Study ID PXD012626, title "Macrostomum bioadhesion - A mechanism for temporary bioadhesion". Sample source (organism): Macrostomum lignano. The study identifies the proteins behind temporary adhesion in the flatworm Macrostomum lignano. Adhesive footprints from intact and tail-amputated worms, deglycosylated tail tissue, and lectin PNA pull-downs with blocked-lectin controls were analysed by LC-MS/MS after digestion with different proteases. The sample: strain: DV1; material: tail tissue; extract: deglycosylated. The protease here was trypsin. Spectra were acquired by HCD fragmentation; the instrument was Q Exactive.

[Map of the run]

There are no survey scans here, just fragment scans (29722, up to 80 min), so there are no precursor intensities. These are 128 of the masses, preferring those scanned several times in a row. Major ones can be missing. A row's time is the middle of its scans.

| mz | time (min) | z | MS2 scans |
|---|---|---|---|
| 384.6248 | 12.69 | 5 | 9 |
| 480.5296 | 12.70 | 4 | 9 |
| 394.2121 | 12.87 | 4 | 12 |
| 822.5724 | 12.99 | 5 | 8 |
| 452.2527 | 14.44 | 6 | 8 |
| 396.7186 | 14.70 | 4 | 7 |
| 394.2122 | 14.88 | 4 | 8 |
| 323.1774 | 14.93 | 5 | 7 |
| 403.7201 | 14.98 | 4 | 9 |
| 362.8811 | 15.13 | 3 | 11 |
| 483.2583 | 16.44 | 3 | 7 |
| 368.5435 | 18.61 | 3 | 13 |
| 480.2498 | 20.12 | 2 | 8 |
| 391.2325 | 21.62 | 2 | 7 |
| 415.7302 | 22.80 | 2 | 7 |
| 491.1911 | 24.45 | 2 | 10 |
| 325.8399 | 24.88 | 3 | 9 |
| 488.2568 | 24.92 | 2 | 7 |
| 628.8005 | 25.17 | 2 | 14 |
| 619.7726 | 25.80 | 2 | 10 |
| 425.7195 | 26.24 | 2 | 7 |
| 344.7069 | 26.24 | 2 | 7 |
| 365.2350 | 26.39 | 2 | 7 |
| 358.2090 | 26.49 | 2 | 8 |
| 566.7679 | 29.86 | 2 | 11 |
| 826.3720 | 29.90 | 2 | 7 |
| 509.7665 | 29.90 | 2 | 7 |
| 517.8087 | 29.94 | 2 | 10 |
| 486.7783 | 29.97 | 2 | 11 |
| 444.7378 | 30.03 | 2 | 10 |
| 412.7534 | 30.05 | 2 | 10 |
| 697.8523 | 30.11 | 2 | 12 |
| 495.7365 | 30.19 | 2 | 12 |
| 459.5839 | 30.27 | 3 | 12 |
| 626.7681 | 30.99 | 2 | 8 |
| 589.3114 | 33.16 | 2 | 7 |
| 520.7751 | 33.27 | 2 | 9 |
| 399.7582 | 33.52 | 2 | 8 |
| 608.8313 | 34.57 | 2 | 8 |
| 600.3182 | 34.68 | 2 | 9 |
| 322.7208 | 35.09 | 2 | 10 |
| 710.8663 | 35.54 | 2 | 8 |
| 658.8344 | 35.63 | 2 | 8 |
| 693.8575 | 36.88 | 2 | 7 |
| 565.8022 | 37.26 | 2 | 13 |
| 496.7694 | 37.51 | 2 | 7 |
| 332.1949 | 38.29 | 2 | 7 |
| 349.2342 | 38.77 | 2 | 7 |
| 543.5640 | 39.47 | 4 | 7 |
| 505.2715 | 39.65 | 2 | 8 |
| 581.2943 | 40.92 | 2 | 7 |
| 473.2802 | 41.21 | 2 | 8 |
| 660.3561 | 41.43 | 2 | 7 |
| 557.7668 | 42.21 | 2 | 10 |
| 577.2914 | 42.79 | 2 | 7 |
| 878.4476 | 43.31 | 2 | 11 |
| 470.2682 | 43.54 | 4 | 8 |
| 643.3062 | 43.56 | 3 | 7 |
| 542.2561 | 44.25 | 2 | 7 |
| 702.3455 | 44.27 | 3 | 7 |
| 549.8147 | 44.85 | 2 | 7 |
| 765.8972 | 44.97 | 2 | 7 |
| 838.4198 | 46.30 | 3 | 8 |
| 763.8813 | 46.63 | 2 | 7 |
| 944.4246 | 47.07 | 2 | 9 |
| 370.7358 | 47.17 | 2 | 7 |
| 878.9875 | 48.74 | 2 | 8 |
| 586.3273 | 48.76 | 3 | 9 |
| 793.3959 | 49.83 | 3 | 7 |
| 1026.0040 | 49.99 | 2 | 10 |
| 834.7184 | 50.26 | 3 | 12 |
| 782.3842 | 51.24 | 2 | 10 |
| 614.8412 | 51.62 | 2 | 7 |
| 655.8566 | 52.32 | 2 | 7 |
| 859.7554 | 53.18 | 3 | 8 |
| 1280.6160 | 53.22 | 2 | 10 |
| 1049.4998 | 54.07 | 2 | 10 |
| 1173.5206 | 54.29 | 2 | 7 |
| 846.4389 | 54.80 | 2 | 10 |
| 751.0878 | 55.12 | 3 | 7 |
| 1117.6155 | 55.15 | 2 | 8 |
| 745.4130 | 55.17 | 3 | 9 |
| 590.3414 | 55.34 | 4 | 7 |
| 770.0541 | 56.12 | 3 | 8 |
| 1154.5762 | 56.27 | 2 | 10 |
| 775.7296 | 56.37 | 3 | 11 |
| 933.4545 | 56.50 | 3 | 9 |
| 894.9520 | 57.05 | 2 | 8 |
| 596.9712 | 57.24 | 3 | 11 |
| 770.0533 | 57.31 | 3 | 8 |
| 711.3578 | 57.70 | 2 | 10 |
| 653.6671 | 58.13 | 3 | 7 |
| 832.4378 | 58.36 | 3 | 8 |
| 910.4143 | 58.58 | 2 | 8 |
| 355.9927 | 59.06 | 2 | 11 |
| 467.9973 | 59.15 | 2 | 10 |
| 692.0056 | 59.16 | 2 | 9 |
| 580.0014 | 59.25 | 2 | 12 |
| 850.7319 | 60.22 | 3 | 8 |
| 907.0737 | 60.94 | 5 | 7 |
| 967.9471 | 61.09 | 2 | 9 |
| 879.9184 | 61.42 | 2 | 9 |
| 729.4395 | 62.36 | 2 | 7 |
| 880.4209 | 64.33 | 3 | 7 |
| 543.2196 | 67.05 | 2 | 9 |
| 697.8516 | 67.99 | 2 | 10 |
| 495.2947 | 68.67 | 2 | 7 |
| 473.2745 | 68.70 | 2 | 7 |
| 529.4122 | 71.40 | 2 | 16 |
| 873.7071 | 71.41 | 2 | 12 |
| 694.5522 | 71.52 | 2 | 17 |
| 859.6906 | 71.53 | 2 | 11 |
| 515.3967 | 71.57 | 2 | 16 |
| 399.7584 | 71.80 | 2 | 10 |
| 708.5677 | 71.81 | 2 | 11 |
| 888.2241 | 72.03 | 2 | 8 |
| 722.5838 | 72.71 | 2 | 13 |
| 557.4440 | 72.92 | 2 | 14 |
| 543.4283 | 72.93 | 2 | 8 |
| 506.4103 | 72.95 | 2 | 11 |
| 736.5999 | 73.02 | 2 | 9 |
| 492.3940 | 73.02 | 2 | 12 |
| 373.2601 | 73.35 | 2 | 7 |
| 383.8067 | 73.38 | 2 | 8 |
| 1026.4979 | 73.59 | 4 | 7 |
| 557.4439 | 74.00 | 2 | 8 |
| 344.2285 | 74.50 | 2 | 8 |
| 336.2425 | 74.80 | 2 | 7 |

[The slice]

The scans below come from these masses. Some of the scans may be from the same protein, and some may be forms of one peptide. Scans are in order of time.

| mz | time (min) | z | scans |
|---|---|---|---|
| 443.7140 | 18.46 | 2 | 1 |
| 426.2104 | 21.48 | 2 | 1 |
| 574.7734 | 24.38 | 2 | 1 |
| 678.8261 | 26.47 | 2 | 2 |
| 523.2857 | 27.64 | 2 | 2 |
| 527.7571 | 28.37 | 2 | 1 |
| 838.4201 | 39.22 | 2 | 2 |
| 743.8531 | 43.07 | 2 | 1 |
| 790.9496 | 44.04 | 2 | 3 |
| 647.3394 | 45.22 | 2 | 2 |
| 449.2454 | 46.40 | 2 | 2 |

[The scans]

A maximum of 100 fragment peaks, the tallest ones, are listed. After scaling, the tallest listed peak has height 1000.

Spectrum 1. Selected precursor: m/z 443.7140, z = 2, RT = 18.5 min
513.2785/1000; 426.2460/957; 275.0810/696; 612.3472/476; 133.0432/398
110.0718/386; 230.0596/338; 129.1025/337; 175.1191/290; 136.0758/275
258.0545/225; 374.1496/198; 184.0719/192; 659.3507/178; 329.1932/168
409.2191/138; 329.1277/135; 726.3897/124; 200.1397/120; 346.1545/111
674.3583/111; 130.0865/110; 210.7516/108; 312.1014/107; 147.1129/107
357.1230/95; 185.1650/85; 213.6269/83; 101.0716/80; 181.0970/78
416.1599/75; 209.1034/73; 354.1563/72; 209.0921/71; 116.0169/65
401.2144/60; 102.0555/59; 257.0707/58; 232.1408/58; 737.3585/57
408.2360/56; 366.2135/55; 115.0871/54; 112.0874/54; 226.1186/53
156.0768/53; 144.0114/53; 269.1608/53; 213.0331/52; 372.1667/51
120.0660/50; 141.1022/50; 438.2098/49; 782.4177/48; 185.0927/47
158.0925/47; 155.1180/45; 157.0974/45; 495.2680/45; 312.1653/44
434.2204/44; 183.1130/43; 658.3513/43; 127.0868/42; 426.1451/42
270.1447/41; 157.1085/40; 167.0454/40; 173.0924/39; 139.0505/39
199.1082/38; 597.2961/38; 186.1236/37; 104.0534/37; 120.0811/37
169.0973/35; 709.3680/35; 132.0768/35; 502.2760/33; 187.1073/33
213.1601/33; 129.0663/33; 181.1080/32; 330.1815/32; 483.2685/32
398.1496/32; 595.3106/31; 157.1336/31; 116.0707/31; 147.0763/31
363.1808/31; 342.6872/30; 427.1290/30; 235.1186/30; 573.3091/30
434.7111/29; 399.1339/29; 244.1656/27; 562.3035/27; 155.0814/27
Putative peptide: C[Carbamidomethyl]NVSPPGR
Probability: 99%
Also possible: nothing close
Source protein: Ig-like domain-containing protein (BOX15_Mlig010327g1, A0A267DQY1)
Ion assignments: {"112.0874": "immonium R-NH3", "127.0868": "int PG-CO", "133.0432": "a1", "155.0814": "int PG", "157.0974": "int SP-CO", "157.1085": "y1-H2O", "158.0925": "y1-NH3", "169.0973": "int VS-H2O", "175.1191": "y1", "185.0927": "int SP", "187.1073": "int VS", "213.6269": "y4^2", "232.1408": "y2", "257.0707": "b2-H2O", "258.0545": "b2-NH3", "275.0810": "b2", "312.1653": "y3-NH3", "329.1932": "y3", "346.1545": "a3", "357.1230": "b3-NH3", "374.1496": "b3", "408.2360": "y4-H2O", "409.2191": "y4-NH3", "426.2460": "y4", "434.7111": "precursor-H2O^2", "495.2680": "y5-H2O", "513.2785": "y5", "612.3472": "y6", "709.3680": "y7-NH3", "726.3897": "y7"}

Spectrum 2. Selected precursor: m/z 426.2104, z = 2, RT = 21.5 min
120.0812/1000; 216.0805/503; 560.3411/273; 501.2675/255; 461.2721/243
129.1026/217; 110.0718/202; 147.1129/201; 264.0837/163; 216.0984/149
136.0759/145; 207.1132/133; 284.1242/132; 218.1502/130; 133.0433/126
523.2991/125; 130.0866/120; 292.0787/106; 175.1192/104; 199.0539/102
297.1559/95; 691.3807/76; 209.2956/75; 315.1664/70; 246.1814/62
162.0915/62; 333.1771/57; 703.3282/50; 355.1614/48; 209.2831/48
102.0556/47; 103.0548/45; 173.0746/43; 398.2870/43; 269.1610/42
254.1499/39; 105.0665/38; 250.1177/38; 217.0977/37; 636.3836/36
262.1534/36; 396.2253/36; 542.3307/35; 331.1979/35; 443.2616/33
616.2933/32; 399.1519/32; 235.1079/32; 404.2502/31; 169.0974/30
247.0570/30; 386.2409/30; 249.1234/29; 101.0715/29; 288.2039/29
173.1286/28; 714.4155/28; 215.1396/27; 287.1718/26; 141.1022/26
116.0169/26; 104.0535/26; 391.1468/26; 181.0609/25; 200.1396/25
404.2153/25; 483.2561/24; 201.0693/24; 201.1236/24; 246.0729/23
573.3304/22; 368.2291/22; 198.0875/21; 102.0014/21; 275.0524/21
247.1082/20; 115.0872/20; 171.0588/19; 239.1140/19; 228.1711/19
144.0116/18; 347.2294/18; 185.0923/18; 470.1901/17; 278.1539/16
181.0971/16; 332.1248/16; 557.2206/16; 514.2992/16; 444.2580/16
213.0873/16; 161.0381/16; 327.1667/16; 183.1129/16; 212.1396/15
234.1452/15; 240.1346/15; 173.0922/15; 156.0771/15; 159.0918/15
Putative peptide: C[Carbamidomethyl]MVGGTVK
Probability: 99%
Also possible: nothing close
Source protein: Ig-like domain-containing protein (BOX15_Mlig010327g1, A0A267DQY1)
Ion assignments: {"104.0535": "immonium M", "129.1026": "y1-H2O", "130.0866": "y1-NH3", "133.0433": "a1", "147.1129": "y1", "198.0875": "int GGT-H2O", "216.0984": "int GGT", "228.1711": "y2-H2O", "246.1814": "y2", "264.0837": "a2", "292.0787": "b2", "315.1664": "int VGGT", "347.2294": "y3", "386.2409": "y4-H2O", "391.1468": "b3", "404.2502": "y4", "443.2616": "y5-H2O", "461.2721": "y5", "542.3307": "y6-H2O", "560.3411": "y6", "691.3807": "y7"}

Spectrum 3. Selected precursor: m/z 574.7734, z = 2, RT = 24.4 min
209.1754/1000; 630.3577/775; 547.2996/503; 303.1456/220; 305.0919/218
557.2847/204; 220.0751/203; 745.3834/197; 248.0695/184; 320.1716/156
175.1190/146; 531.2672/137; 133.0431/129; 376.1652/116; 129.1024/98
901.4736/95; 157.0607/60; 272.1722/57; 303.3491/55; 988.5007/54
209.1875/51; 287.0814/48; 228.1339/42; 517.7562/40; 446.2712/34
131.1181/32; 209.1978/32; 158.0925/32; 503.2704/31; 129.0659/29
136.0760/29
Putative peptide: C[Carbamidomethyl]SGVDPSTGIR
Probability: 99%
Also possible: nothing close
Source protein: Ig-like domain-containing protein (BOX15_Mlig010327g1, A0A267DQY1)
Ion assignments: {"133.0431": "a1", "158.0925": "y1-NH3", "175.1190": "y1", "220.0751": "a2", "248.0695": "b2", "287.0814": "b3-H2O", "305.0919": "b3", "446.2712": "y4", "630.3577": "y6", "745.3834": "y7", "901.4736": "y9", "988.5007": "y10"}

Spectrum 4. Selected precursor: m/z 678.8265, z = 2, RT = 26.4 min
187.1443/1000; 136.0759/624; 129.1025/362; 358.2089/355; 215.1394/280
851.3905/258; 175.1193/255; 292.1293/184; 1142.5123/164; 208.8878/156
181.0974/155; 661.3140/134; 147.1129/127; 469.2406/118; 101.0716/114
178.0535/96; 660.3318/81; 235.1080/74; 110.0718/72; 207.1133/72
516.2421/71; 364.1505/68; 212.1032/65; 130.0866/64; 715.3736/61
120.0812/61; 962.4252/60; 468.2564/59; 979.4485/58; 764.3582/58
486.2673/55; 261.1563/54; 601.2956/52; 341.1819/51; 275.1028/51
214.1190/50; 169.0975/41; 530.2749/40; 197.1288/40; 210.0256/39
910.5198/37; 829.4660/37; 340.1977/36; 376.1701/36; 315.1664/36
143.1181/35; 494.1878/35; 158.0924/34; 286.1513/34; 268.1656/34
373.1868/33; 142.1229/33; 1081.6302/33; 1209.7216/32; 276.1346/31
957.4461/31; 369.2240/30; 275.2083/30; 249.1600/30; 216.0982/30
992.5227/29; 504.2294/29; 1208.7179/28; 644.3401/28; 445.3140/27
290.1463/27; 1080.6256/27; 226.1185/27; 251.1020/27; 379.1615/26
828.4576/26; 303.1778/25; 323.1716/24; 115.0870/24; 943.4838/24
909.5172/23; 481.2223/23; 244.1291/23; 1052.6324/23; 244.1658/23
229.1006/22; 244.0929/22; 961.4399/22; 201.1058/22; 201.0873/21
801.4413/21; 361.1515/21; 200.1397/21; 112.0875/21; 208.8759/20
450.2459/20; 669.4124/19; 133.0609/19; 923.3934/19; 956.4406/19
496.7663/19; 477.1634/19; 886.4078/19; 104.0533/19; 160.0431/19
Putative peptide: TIYQSYDQPNK
Probability: 99%
Also possible: nothing close
Source protein: Ig-like domain-containing protein (BOX15_Mlig010327g1, A0A267DQY1)
Ion assignments: {"101.0716": "immonium Q", "129.1025": "y1-H2O", "130.0866": "y1-NH3", "136.0759": "immonium Y", "147.1129": "y1", "187.1443": "a2", "197.1288": "b2-H2O", "212.1032": "int PN", "215.1394": "b2", "216.0982": "int QS", "226.1185": "int QP", "244.0929": "int DQ", "244.1291": "y2-NH3", "251.1020": "int SY", "261.1563": "y2", "292.1293": "int YQ", "340.1977": "y3-H2O", "341.1819": "y3-NH3", "358.2089": "y3", "361.1515": "int YQS-H2O", "379.1615": "int YQS", "468.2564": "y4-H2O", "469.2406": "y4-NH3", "481.2223": "y8-H2O^2", "486.2673": "y4", "494.1878": "int QSYD", "601.2956": "y5", "764.3582": "y6", "851.3905": "y7", "961.4399": "y8-H2O", "962.4252": "y8-NH3", "979.4485": "y8", "1142.5123": "y9"}

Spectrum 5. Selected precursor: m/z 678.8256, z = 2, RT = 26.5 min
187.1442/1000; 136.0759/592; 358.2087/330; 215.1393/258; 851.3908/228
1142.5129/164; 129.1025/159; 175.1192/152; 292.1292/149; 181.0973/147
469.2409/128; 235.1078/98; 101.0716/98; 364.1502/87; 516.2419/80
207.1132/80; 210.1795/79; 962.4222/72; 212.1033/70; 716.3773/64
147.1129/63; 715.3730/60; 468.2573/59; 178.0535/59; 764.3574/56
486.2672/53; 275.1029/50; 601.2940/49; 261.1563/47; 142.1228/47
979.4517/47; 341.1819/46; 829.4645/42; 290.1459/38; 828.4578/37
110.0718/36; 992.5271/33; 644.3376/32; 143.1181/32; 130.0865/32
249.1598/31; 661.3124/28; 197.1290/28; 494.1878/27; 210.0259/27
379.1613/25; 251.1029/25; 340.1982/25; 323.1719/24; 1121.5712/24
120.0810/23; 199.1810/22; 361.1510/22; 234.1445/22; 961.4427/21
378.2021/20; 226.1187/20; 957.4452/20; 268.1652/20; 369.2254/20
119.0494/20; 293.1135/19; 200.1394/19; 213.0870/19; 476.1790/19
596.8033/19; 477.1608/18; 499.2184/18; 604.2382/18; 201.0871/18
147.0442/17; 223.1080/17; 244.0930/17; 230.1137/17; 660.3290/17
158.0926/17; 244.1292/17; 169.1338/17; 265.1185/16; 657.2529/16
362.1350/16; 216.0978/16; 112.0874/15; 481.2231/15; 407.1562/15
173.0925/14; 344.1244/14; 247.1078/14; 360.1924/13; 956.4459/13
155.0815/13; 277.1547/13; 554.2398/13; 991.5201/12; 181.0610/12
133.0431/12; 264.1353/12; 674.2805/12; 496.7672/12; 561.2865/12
The same precursor as scan 4 and at about the same time. Recurring here: scan 4's y2, y3, y4, y5, y6, y7, y8 and y9.
Putative peptide: TIYQSYDQPNK
Probability: 99%
Also possible: nothing close
Source protein: Ig-like domain-containing protein (BOX15_Mlig010327g1, A0A267DQY1)
Ion assignments: {"101.0716": "immonium Q", "129.1025": "y1-H2O", "130.0865": "y1-NH3", "136.0759": "immonium Y", "147.1129": "y1", "187.1442": "a2", "197.1290": "b2-H2O", "212.1033": "int PN", "215.1393": "b2", "216.0978": "int QS", "223.1080": "int SY-CO", "226.1187": "int QP", "244.0930": "int DQ", "244.1292": "y2-NH3", "249.1598": "int IY-CO", "251.1029": "int SY", "261.1563": "y2", "264.1353": "int YQ-CO", "277.1547": "int IY", "292.1292": "int YQ", "340.1982": "y3-H2O", "341.1819": "y3-NH3", "358.2087": "y3", "360.1924": "b3-H2O", "361.1510": "int YQS-H2O", "378.2021": "b3", "379.1613": "int YQS", "407.1562": "int YDQ", "468.2573": "y4-H2O", "469.2409": "y4-NH3", "481.2231": "y8-H2O^2", "486.2672": "y4", "494.1878": "int QSYD", "601.2940": "y5", "764.3574": "y6", "851.3908": "y7", "961.4427": "y8-H2O", "962.4222": "y8-NH3", "979.4517": "y8", "1142.5129": "y9"}

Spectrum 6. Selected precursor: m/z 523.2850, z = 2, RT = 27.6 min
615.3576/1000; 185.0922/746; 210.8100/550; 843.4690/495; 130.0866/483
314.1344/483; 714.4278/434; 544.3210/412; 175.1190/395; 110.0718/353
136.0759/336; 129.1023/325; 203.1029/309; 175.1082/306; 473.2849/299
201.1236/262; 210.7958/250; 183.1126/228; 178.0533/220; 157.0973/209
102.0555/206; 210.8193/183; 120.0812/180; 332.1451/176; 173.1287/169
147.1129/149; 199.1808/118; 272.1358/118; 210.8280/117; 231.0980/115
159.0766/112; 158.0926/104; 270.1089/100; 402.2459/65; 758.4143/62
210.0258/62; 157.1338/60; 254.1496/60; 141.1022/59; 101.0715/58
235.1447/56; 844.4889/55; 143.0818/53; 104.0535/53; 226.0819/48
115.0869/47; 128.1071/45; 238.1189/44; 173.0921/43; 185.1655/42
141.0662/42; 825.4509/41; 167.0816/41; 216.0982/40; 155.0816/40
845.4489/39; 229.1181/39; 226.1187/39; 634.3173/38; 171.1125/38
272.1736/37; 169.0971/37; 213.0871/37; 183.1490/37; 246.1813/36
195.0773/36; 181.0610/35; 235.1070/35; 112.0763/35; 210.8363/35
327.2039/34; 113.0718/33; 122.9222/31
Putative peptide: TTEVAAALNR
Probability: 99%
Also possible: nothing close
Source protein: Ig-like domain-containing protein (BOX15_Mlig010327g1, A0A267DQY1)
Ion assignments: {"102.0555": "immonium E", "115.0869": "int AA-CO", "143.0818": "int AA", "158.0926": "y1-NH3", "171.1125": "int VA", "175.1082": "a2", "175.1190": "y1", "185.0922": "b2-H2O", "201.1236": "int EV-CO", "203.1029": "b2", "213.0871": "int TE-H2O", "229.1181": "int EV", "231.0980": "int TE", "272.1358": "y2-NH3", "314.1344": "b3-H2O", "327.2039": "int AAAL", "332.1451": "b3", "402.2459": "y3", "473.2849": "y4", "544.3210": "y5", "615.3576": "y6", "714.4278": "y7", "825.4509": "y8-H2O", "843.4690": "y8"}

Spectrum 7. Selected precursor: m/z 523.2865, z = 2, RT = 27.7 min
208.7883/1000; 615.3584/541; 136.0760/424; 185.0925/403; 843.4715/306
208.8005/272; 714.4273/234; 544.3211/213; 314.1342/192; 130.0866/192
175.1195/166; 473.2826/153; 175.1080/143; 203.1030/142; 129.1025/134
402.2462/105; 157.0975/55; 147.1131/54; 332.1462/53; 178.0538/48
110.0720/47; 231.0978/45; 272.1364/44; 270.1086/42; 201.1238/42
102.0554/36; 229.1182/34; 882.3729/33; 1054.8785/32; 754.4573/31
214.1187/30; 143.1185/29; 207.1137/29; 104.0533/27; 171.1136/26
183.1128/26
Same precursor as scan 6 and at about the same time. Recurring here: scan 6's b3, y1, y3, y4, y5, y6, y7 and y8.
Putative peptide: TTEVAAALNR
Probability: 99%
Also possible: nothing close
Source protein: Ig-like domain-containing protein (BOX15_Mlig010327g1, A0A267DQY1)
Ion assignments: {"102.0554": "immonium E", "143.1185": "int VA-CO", "171.1136": "int VA", "175.1080": "a2", "175.1195": "y1", "185.0925": "b2-H2O", "201.1238": "int EV-CO", "203.1030": "b2", "214.1187": "int AAA", "229.1182": "int EV", "231.0978": "int TE", "272.1364": "y2-NH3", "314.1342": "b3-H2O", "332.1462": "b3", "402.2462": "y3", "473.2826": "y4", "544.3211": "y5", "615.3584": "y6", "714.4273": "y7", "843.4715": "y8"}

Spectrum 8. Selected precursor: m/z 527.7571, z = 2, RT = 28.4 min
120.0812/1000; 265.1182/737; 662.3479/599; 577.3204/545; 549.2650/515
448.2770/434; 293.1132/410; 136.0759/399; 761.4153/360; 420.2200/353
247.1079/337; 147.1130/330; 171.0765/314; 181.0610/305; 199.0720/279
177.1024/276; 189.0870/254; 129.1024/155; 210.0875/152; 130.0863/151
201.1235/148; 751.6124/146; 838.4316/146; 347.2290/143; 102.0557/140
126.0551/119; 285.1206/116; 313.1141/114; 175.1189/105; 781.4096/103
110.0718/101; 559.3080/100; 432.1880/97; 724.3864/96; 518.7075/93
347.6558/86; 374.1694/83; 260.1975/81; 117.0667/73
Putative peptide: ESGGFETSIK
Probability: 99%
Also possible: nothing close
Source protein: Ig-like domain-containing protein (BOX15_Mlig010327g1, A0A267DQY1)
Ion assignments: {"102.0557": "a1", "120.0812": "immonium F", "129.1024": "y1-H2O", "130.0863": "y1-NH3", "147.1130": "y1", "189.0870": "a2", "199.0720": "b2-H2O", "260.1975": "y2", "313.1141": "b4-H2O", "347.2290": "y3", "448.2770": "y4", "559.3080": "y5-H2O", "577.3204": "y5", "724.3864": "y6", "781.4096": "y7", "838.4316": "y8"}

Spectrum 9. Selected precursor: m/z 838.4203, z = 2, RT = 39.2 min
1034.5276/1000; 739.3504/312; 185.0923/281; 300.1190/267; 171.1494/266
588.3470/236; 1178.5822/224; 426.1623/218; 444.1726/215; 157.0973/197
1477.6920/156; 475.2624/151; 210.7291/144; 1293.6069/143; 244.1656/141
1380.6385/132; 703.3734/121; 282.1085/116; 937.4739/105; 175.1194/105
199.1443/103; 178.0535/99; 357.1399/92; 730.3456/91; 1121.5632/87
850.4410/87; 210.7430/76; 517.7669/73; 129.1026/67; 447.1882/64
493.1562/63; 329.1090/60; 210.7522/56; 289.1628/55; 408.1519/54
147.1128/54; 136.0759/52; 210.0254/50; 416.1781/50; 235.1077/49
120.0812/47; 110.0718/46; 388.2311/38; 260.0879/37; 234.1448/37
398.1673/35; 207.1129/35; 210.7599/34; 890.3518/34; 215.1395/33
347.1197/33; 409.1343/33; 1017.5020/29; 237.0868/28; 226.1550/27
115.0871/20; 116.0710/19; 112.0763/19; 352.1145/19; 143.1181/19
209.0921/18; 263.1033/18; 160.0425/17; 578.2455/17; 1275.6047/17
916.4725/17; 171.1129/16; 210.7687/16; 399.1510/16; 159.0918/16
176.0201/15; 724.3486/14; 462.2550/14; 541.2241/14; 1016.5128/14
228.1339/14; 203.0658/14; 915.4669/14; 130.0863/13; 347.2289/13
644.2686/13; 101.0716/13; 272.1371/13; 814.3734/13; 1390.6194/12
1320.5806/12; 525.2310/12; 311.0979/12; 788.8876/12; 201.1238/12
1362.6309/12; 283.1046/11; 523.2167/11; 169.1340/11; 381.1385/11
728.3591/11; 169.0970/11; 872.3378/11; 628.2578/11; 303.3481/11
Putative peptide: VVPSDGSPSFDISVNR
Probability: 99%
Also possible: nothing close
Source protein: Ig-like domain-containing protein (BOX15_Mlig010327g1, A0A267DQY1)
Ion assignments: {"120.0812": "immonium F", "157.0973": "int PS-CO", "171.1494": "a2", "175.1194": "y1", "185.0923": "int PS", "199.1443": "b2", "201.1238": "int IS", "203.0658": "int SD", "207.1129": "int SF-CO", "235.1077": "int SF", "260.0879": "int SDG", "263.1033": "int FD", "272.1371": "y2-NH3", "282.1085": "int PSD-H2O", "289.1628": "y2", "300.1190": "int PSD", "347.1197": "int SDGS", "357.1399": "int PSDG", "388.2311": "y3", "444.1726": "int PSDGS", "447.1882": "int PSFD", "475.2624": "y4", "517.7669": "y9^2", "541.2241": "int PSDGSP", "588.3470": "y5", "703.3734": "y6", "730.3456": "y14-H2O^2", "788.8876": "y15^2", "850.4410": "y7", "937.4739": "y8", "1016.5128": "y9-H2O", "1017.5020": "y9-NH3", "1034.5276": "y9", "1121.5632": "y10", "1178.5822": "y11", "1275.6047": "y12-H2O", "1293.6069": "y12", "1362.6309": "y13-H2O", "1380.6385": "y13", "1477.6920": "y14"}

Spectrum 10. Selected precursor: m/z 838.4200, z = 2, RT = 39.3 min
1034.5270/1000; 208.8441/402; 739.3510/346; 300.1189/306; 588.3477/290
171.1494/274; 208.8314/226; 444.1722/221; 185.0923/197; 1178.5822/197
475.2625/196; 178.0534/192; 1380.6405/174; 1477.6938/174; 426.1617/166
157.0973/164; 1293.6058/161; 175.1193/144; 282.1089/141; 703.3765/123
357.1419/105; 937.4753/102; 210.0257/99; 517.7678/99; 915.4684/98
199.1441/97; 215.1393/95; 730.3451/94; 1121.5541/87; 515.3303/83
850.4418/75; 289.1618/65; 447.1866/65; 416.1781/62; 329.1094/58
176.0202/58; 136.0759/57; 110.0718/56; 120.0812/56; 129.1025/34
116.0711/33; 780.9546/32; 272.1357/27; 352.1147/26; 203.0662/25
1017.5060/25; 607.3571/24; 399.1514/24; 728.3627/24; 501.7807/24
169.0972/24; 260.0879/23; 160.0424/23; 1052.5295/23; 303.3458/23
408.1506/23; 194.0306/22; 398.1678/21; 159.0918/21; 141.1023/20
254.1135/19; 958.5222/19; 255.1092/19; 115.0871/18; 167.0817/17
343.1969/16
Same precursor as scan 9 and at about the same time. The peaks in common include that scan's y8, y9, y9^2, y10, y11, y12, y13 and y14.
Putative peptide: VVPSDGSPSFDISVNR
Probability: 99%
Also possible: nothing close
Source protein: Ig-like domain-containing protein (BOX15_Mlig010327g1, A0A267DQY1)
Ion assignments: {"120.0812": "immonium F", "157.0973": "int PS-CO", "167.0817": "int PS-H2O", "171.1494": "a2", "175.1193": "y1", "185.0923": "int PS", "199.1441": "b2", "203.0662": "int SD", "260.0879": "int SDG", "272.1357": "y2-NH3", "282.1089": "int PSD-H2O", "289.1618": "y2", "300.1189": "int PSD", "357.1419": "int PSDG", "444.1722": "int PSDGS", "447.1866": "int PSFD", "475.2625": "y4", "517.7678": "y9^2", "588.3477": "y5", "703.3765": "y6", "730.3451": "y14-H2O^2", "850.4418": "y7", "937.4753": "y8", "1017.5060": "y9-NH3", "1034.5270": "y9", "1121.5541": "y10", "1178.5822": "y11", "1293.6058": "y12", "1380.6405": "y13", "1477.6938": "y14"}

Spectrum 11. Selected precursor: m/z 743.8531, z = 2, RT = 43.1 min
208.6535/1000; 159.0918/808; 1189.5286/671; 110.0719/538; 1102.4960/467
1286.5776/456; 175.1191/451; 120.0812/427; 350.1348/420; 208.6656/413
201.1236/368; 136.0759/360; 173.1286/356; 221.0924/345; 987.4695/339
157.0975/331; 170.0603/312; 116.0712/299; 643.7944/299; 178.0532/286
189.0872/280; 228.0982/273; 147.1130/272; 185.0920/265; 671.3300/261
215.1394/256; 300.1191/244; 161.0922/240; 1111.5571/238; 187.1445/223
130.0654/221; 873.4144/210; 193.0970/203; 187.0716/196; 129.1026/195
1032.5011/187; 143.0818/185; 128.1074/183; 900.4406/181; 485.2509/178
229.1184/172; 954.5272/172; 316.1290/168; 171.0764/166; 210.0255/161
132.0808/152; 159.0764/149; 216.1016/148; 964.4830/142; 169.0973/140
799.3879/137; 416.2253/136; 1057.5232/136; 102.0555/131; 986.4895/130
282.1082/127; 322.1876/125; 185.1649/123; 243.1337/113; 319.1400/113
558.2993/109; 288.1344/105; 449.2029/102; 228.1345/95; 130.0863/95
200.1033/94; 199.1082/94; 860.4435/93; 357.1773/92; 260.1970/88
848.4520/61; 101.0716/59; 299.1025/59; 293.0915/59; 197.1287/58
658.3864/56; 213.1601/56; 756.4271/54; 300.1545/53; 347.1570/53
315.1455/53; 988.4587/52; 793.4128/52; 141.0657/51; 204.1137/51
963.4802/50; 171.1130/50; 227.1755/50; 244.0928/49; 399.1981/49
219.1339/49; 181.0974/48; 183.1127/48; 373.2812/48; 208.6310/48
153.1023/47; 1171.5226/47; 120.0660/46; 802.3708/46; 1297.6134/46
Putative peptide: VTPSDSTQWYFR
Probability: 99%
Also possible: nothing close
Source protein: Ig-like domain-containing protein (BOX15_Mlig010327g1, A0A267DQY1)
Ion assignments: {"101.0716": "immonium Q", "120.0812": "immonium F", "136.0759": "immonium Y", "159.0918": "immonium W", "173.1286": "a2", "175.1191": "y1", "183.1127": "b2-H2O", "201.1236": "b2", "282.1082": "int PSD-H2O", "300.1191": "int PSD", "322.1876": "y2", "485.2509": "y3", "643.7944": "y10^2", "671.3300": "y4", "799.3879": "y5", "900.4406": "y6", "987.4695": "y7", "1102.4960": "y8", "1171.5226": "y9-H2O", "1189.5286": "y9", "1286.5776": "y10"}

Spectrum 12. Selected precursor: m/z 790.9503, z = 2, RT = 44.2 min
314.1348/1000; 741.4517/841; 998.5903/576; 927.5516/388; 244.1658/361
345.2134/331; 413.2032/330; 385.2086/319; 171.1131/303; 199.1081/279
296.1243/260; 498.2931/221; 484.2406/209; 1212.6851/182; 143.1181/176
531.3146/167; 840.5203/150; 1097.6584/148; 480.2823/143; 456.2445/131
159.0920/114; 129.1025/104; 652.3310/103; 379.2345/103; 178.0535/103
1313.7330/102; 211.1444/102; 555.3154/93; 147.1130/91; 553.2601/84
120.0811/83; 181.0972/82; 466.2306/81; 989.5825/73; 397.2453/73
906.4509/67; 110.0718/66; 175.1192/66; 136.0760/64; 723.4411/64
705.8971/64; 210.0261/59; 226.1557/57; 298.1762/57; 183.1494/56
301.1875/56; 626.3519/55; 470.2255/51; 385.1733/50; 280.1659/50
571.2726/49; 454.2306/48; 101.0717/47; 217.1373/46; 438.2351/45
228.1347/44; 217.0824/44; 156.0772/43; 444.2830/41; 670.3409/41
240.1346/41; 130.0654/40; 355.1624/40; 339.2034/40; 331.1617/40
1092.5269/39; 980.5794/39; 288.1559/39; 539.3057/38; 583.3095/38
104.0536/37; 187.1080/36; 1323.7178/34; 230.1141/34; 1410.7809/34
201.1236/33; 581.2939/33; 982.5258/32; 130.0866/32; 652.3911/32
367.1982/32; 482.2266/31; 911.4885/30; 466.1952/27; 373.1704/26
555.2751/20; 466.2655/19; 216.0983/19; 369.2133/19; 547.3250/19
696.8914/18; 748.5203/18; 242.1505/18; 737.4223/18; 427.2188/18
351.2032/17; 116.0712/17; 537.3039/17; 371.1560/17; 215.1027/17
Putative peptide: GLPTDVASVPISVTPK
Probability: 99%
Also possible: nothing close
Source protein: Ig-like domain-containing protein (BOX15_Mlig010327g1, A0A267DQY1)
Ion assignments: {"129.1025": "y1-H2O", "130.0866": "y1-NH3", "143.1181": "a2", "147.1130": "y1", "171.1131": "b2", "181.0972": "int PT-H2O", "183.1494": "int LP-CO", "187.1080": "int SV", "199.1081": "int PT", "201.1236": "int IS", "211.1444": "int LP", "215.1027": "int DV", "217.0824": "int TD", "226.1557": "y2-H2O", "244.1658": "y2", "280.1659": "int PIS-H2O", "288.1559": "int SVT", "296.1243": "int PTD-H2O", "298.1762": "int PIS", "314.1348": "int PTD", "345.2134": "y3", "351.2032": "b4-H2O", "369.2133": "b4", "373.1704": "int DVAS", "385.2086": "int SVTP", "397.2453": "int SVPI", "413.2032": "int PTDV", "427.2188": "int LPTD", "444.2830": "y4", "456.2445": "a5", "466.2306": "b5-H2O", "484.2406": "b5", "498.2931": "int PISVT", "531.3146": "y5", "555.3154": "a6", "571.2726": "int PTDVAS", "583.3095": "b6", "696.8914": "y14-H2O^2", "705.8971": "y14^2", "723.4411": "y7-H2O", "741.4517": "y7", "840.5203": "y8", "927.5516": "y9", "980.5794": "y10-H2O", "998.5903": "y10", "1097.6584": "y11", "1212.6851": "y12", "1313.7330": "y13", "1410.7809": "y14"}

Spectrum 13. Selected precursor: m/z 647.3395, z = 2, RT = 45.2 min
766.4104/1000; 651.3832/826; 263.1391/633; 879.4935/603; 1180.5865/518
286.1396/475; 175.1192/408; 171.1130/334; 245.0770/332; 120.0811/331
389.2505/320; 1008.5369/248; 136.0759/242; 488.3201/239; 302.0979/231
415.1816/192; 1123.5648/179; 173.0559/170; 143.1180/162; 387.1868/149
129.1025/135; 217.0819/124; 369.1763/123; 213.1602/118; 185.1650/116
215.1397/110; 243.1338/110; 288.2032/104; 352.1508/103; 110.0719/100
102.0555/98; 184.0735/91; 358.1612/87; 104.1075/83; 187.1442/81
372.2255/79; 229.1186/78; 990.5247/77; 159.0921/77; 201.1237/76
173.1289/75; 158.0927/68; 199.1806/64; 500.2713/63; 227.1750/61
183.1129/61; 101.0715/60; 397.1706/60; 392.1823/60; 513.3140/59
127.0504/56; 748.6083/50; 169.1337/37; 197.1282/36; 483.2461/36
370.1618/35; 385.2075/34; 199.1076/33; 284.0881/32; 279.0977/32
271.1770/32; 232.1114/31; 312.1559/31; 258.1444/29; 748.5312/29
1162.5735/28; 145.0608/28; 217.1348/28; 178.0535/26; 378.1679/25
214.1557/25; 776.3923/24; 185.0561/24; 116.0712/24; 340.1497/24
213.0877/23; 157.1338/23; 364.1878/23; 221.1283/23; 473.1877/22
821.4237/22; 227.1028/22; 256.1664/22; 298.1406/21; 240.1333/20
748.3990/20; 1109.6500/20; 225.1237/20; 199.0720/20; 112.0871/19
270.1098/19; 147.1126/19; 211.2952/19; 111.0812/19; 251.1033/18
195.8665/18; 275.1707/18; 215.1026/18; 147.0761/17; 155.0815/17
Putative peptide: LGDELDYVTLR
Probability: 99%
Also possible: nothing close
Source protein: Ig-like domain-containing protein (BOX15_Mlig010327g1, A0A267DQY1)
Ion assignments: {"102.0555": "immonium E", "112.0871": "immonium R-NH3", "136.0759": "immonium Y", "143.1180": "a2", "145.0608": "int GD-CO", "158.0927": "y1-NH3", "171.1130": "b2", "173.0559": "int GD", "173.1289": "int VT-CO", "175.1192": "y1", "183.1129": "int VT-H2O", "187.1442": "int TL-CO", "197.1282": "int TL-H2O", "201.1237": "int VT", "215.1397": "int TL", "217.0819": "int DE-CO", "225.1237": "int EL-H2O", "229.1186": "int LD", "243.1338": "int EL", "245.0770": "int DE", "251.1033": "int DY-CO", "258.1444": "a3", "263.1391": "int YV", "271.1770": "y2-NH3", "279.0977": "int DY", "284.0881": "int GDE-H2O", "286.1396": "b3", "288.2032": "y2", "302.0979": "int GDE", "340.1497": "int DEL-H2O", "358.1612": "int DEL", "364.1878": "int YVT", "372.2255": "y3-NH3", "378.1679": "int DYV", "387.1868": "a4", "389.2505": "y3", "392.1823": "int LDY", "397.1706": "b4-H2O", "415.1816": "b4", "473.1877": "int DELD", "488.3201": "y4", "651.3832": "y5", "748.3990": "y6-H2O", "766.4104": "y6", "879.4935": "y7", "990.5247": "y8-H2O", "1008.5369": "y8", "1123.5648": "y9", "1162.5735": "y10-H2O", "1180.5865": "y10"}

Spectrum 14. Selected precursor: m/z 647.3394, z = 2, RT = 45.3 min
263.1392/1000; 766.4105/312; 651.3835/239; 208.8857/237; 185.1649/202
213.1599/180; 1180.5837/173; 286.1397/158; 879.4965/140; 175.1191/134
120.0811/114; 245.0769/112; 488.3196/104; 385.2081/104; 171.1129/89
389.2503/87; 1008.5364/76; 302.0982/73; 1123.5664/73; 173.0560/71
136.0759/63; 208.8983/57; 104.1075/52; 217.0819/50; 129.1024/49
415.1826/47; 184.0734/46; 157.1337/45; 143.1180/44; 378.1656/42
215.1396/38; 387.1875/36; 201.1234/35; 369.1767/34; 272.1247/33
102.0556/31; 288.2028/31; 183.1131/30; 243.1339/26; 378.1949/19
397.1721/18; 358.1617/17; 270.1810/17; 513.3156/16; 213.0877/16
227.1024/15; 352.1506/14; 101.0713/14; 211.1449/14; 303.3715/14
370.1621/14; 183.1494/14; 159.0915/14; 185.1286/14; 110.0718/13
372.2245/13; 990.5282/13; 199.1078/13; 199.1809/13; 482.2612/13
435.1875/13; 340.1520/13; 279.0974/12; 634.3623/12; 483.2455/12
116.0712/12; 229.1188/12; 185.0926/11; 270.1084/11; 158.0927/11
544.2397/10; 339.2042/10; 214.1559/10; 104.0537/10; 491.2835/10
The same precursor as scan 13 and at about the same time. The peaks in common include that scan's y3, y4, y5, y6, y7, y8, y9 and y10.
Putative peptide: LGDELDYVTLR
Probability: 99%
Also possible: nothing close
Source protein: Ig-like domain-containing protein (BOX15_Mlig010327g1, A0A267DQY1)
Ion assignments: {"102.0556": "immonium E", "136.0759": "immonium Y", "143.1180": "a2", "158.0927": "y1-NH3", "171.1129": "b2", "175.1191": "y1", "286.1397": "b3", "288.2028": "y2", "302.0982": "int GDE", "340.1520": "int DEL-H2O", "358.1617": "int DEL", "372.2245": "y3-NH3", "378.1656": "int DYV", "387.1875": "a4", "389.2503": "y3", "397.1721": "b4-H2O", "415.1826": "b4", "488.3196": "y4", "634.3623": "y5-NH3", "651.3835": "y5", "766.4105": "y6", "879.4965": "y7", "990.5282": "y8-H2O", "1008.5364": "y8", "1123.5664": "y9", "1180.5837": "y10"}

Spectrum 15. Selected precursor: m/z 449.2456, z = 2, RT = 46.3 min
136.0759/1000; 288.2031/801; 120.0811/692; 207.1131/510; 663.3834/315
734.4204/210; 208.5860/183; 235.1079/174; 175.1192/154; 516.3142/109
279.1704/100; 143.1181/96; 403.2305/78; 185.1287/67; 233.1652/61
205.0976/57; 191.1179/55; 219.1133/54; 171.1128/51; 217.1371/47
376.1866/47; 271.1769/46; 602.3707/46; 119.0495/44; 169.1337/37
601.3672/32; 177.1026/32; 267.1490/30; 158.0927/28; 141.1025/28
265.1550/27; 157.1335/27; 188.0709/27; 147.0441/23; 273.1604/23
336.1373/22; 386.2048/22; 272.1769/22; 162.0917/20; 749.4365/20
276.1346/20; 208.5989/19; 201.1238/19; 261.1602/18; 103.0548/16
Putative peptide: YAFLDIR
Probability: 99%
Also possible: nothing close
Source protein: Ig-like domain-containing protein (BOX15_Mlig010327g1, A0A267DQY1)
Ion assignments: {"120.0811": "immonium F", "136.0759": "immonium Y", "158.0927": "y1-NH3", "175.1192": "y1", "191.1179": "int AF-CO", "207.1131": "a2", "219.1133": "int AF", "233.1652": "int FL-CO", "235.1079": "b2", "261.1602": "int FL", "271.1769": "y2-NH3", "288.2031": "y2", "376.1866": "int FLD", "386.2048": "y3-NH3", "403.2305": "y3", "516.3142": "y4", "663.3834": "y5", "734.4204": "y6"}

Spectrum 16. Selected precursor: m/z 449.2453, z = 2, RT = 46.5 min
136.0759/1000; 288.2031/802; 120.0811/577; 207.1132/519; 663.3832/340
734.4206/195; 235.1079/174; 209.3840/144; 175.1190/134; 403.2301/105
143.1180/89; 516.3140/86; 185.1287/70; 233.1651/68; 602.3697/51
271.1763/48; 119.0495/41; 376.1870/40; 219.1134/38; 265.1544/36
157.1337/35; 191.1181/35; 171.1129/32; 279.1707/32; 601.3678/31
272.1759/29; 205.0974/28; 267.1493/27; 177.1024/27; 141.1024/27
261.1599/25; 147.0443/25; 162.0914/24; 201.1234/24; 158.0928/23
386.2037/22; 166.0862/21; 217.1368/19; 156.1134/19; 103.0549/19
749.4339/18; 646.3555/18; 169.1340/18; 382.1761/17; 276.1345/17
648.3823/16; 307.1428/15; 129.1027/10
Same precursor as scan 15 and at about the same time. Shared peaks include scan 15's b2, y1, y2, y3, y4, y5 and y6.
Putative peptide: YAFLDIR
Probability: 99%
Also possible: nothing close
Source protein: Ig-like domain-containing protein (BOX15_Mlig010327g1, A0A267DQY1)
Ion assignments: {"120.0811": "immonium F", "136.0759": "immonium Y", "158.0928": "y1-NH3", "175.1190": "y1", "191.1181": "int AF-CO", "207.1132": "a2", "219.1134": "int AF", "233.1651": "int FL-CO", "235.1079": "b2", "261.1599": "int FL", "271.1763": "y2-NH3", "288.2031": "y2", "376.1870": "int FLD", "382.1761": "b3", "386.2037": "y3-NH3", "403.2301": "y3", "516.3140": "y4", "646.3555": "y5-NH3", "663.3832": "y5", "734.4206": "y6"}

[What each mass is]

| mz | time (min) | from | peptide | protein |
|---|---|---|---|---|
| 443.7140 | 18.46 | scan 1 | C[Carbamidomethyl]NVSPPGR | Ig-like domain-containing protein (A0A267DQY1) |
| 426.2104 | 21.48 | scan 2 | C[Carbamidomethyl]MVGGTVK | Ig-like domain-containing protein (A0A267DQY1) |
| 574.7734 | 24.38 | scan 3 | C[Carbamidomethyl]SGVDPSTGIR | Ig-like domain-containing protein (A0A267DQY1) |
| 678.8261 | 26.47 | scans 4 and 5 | TIYQSYDQPNK | Ig-like domain-containing protein (A0A267DQY1) |
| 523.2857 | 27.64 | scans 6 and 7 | TTEVAAALNR | Ig-like domain-containing protein (A0A267DQY1) |
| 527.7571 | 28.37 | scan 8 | ESGGFETSIK | Ig-like domain-containing protein (A0A267DQY1) |
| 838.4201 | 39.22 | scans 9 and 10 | VVPSDGSPSFDISVNR | Ig-like domain-containing protein (A0A267DQY1) |
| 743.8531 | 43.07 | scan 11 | VTPSDSTQWYFR | Ig-like domain-containing protein (A0A267DQY1) |
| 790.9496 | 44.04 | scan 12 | GLPTDVASVPISVTPK | Ig-like domain-containing protein (A0A267DQY1) |
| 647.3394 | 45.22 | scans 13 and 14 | LGDELDYVTLR | Ig-like domain-containing protein (A0A267DQY1) |
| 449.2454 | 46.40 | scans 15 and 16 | YAFLDIR | Ig-like domain-containing protein (A0A267DQY1) |

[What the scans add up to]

- Scans 1, 2, 3, 4, 5, 6, 7, 8, 9, 10, 11, 12, 13, 14, 15 and 16: 11 peptides of Ig-like domain-containing protein (BOX15_Mlig010327g1, A0A267DQY1). These scans cover residues 58-65, 124-133, 229-244, 254-265, 310-324, 367-392, 419-429, 490-500 and 504-514 of its 872 residues.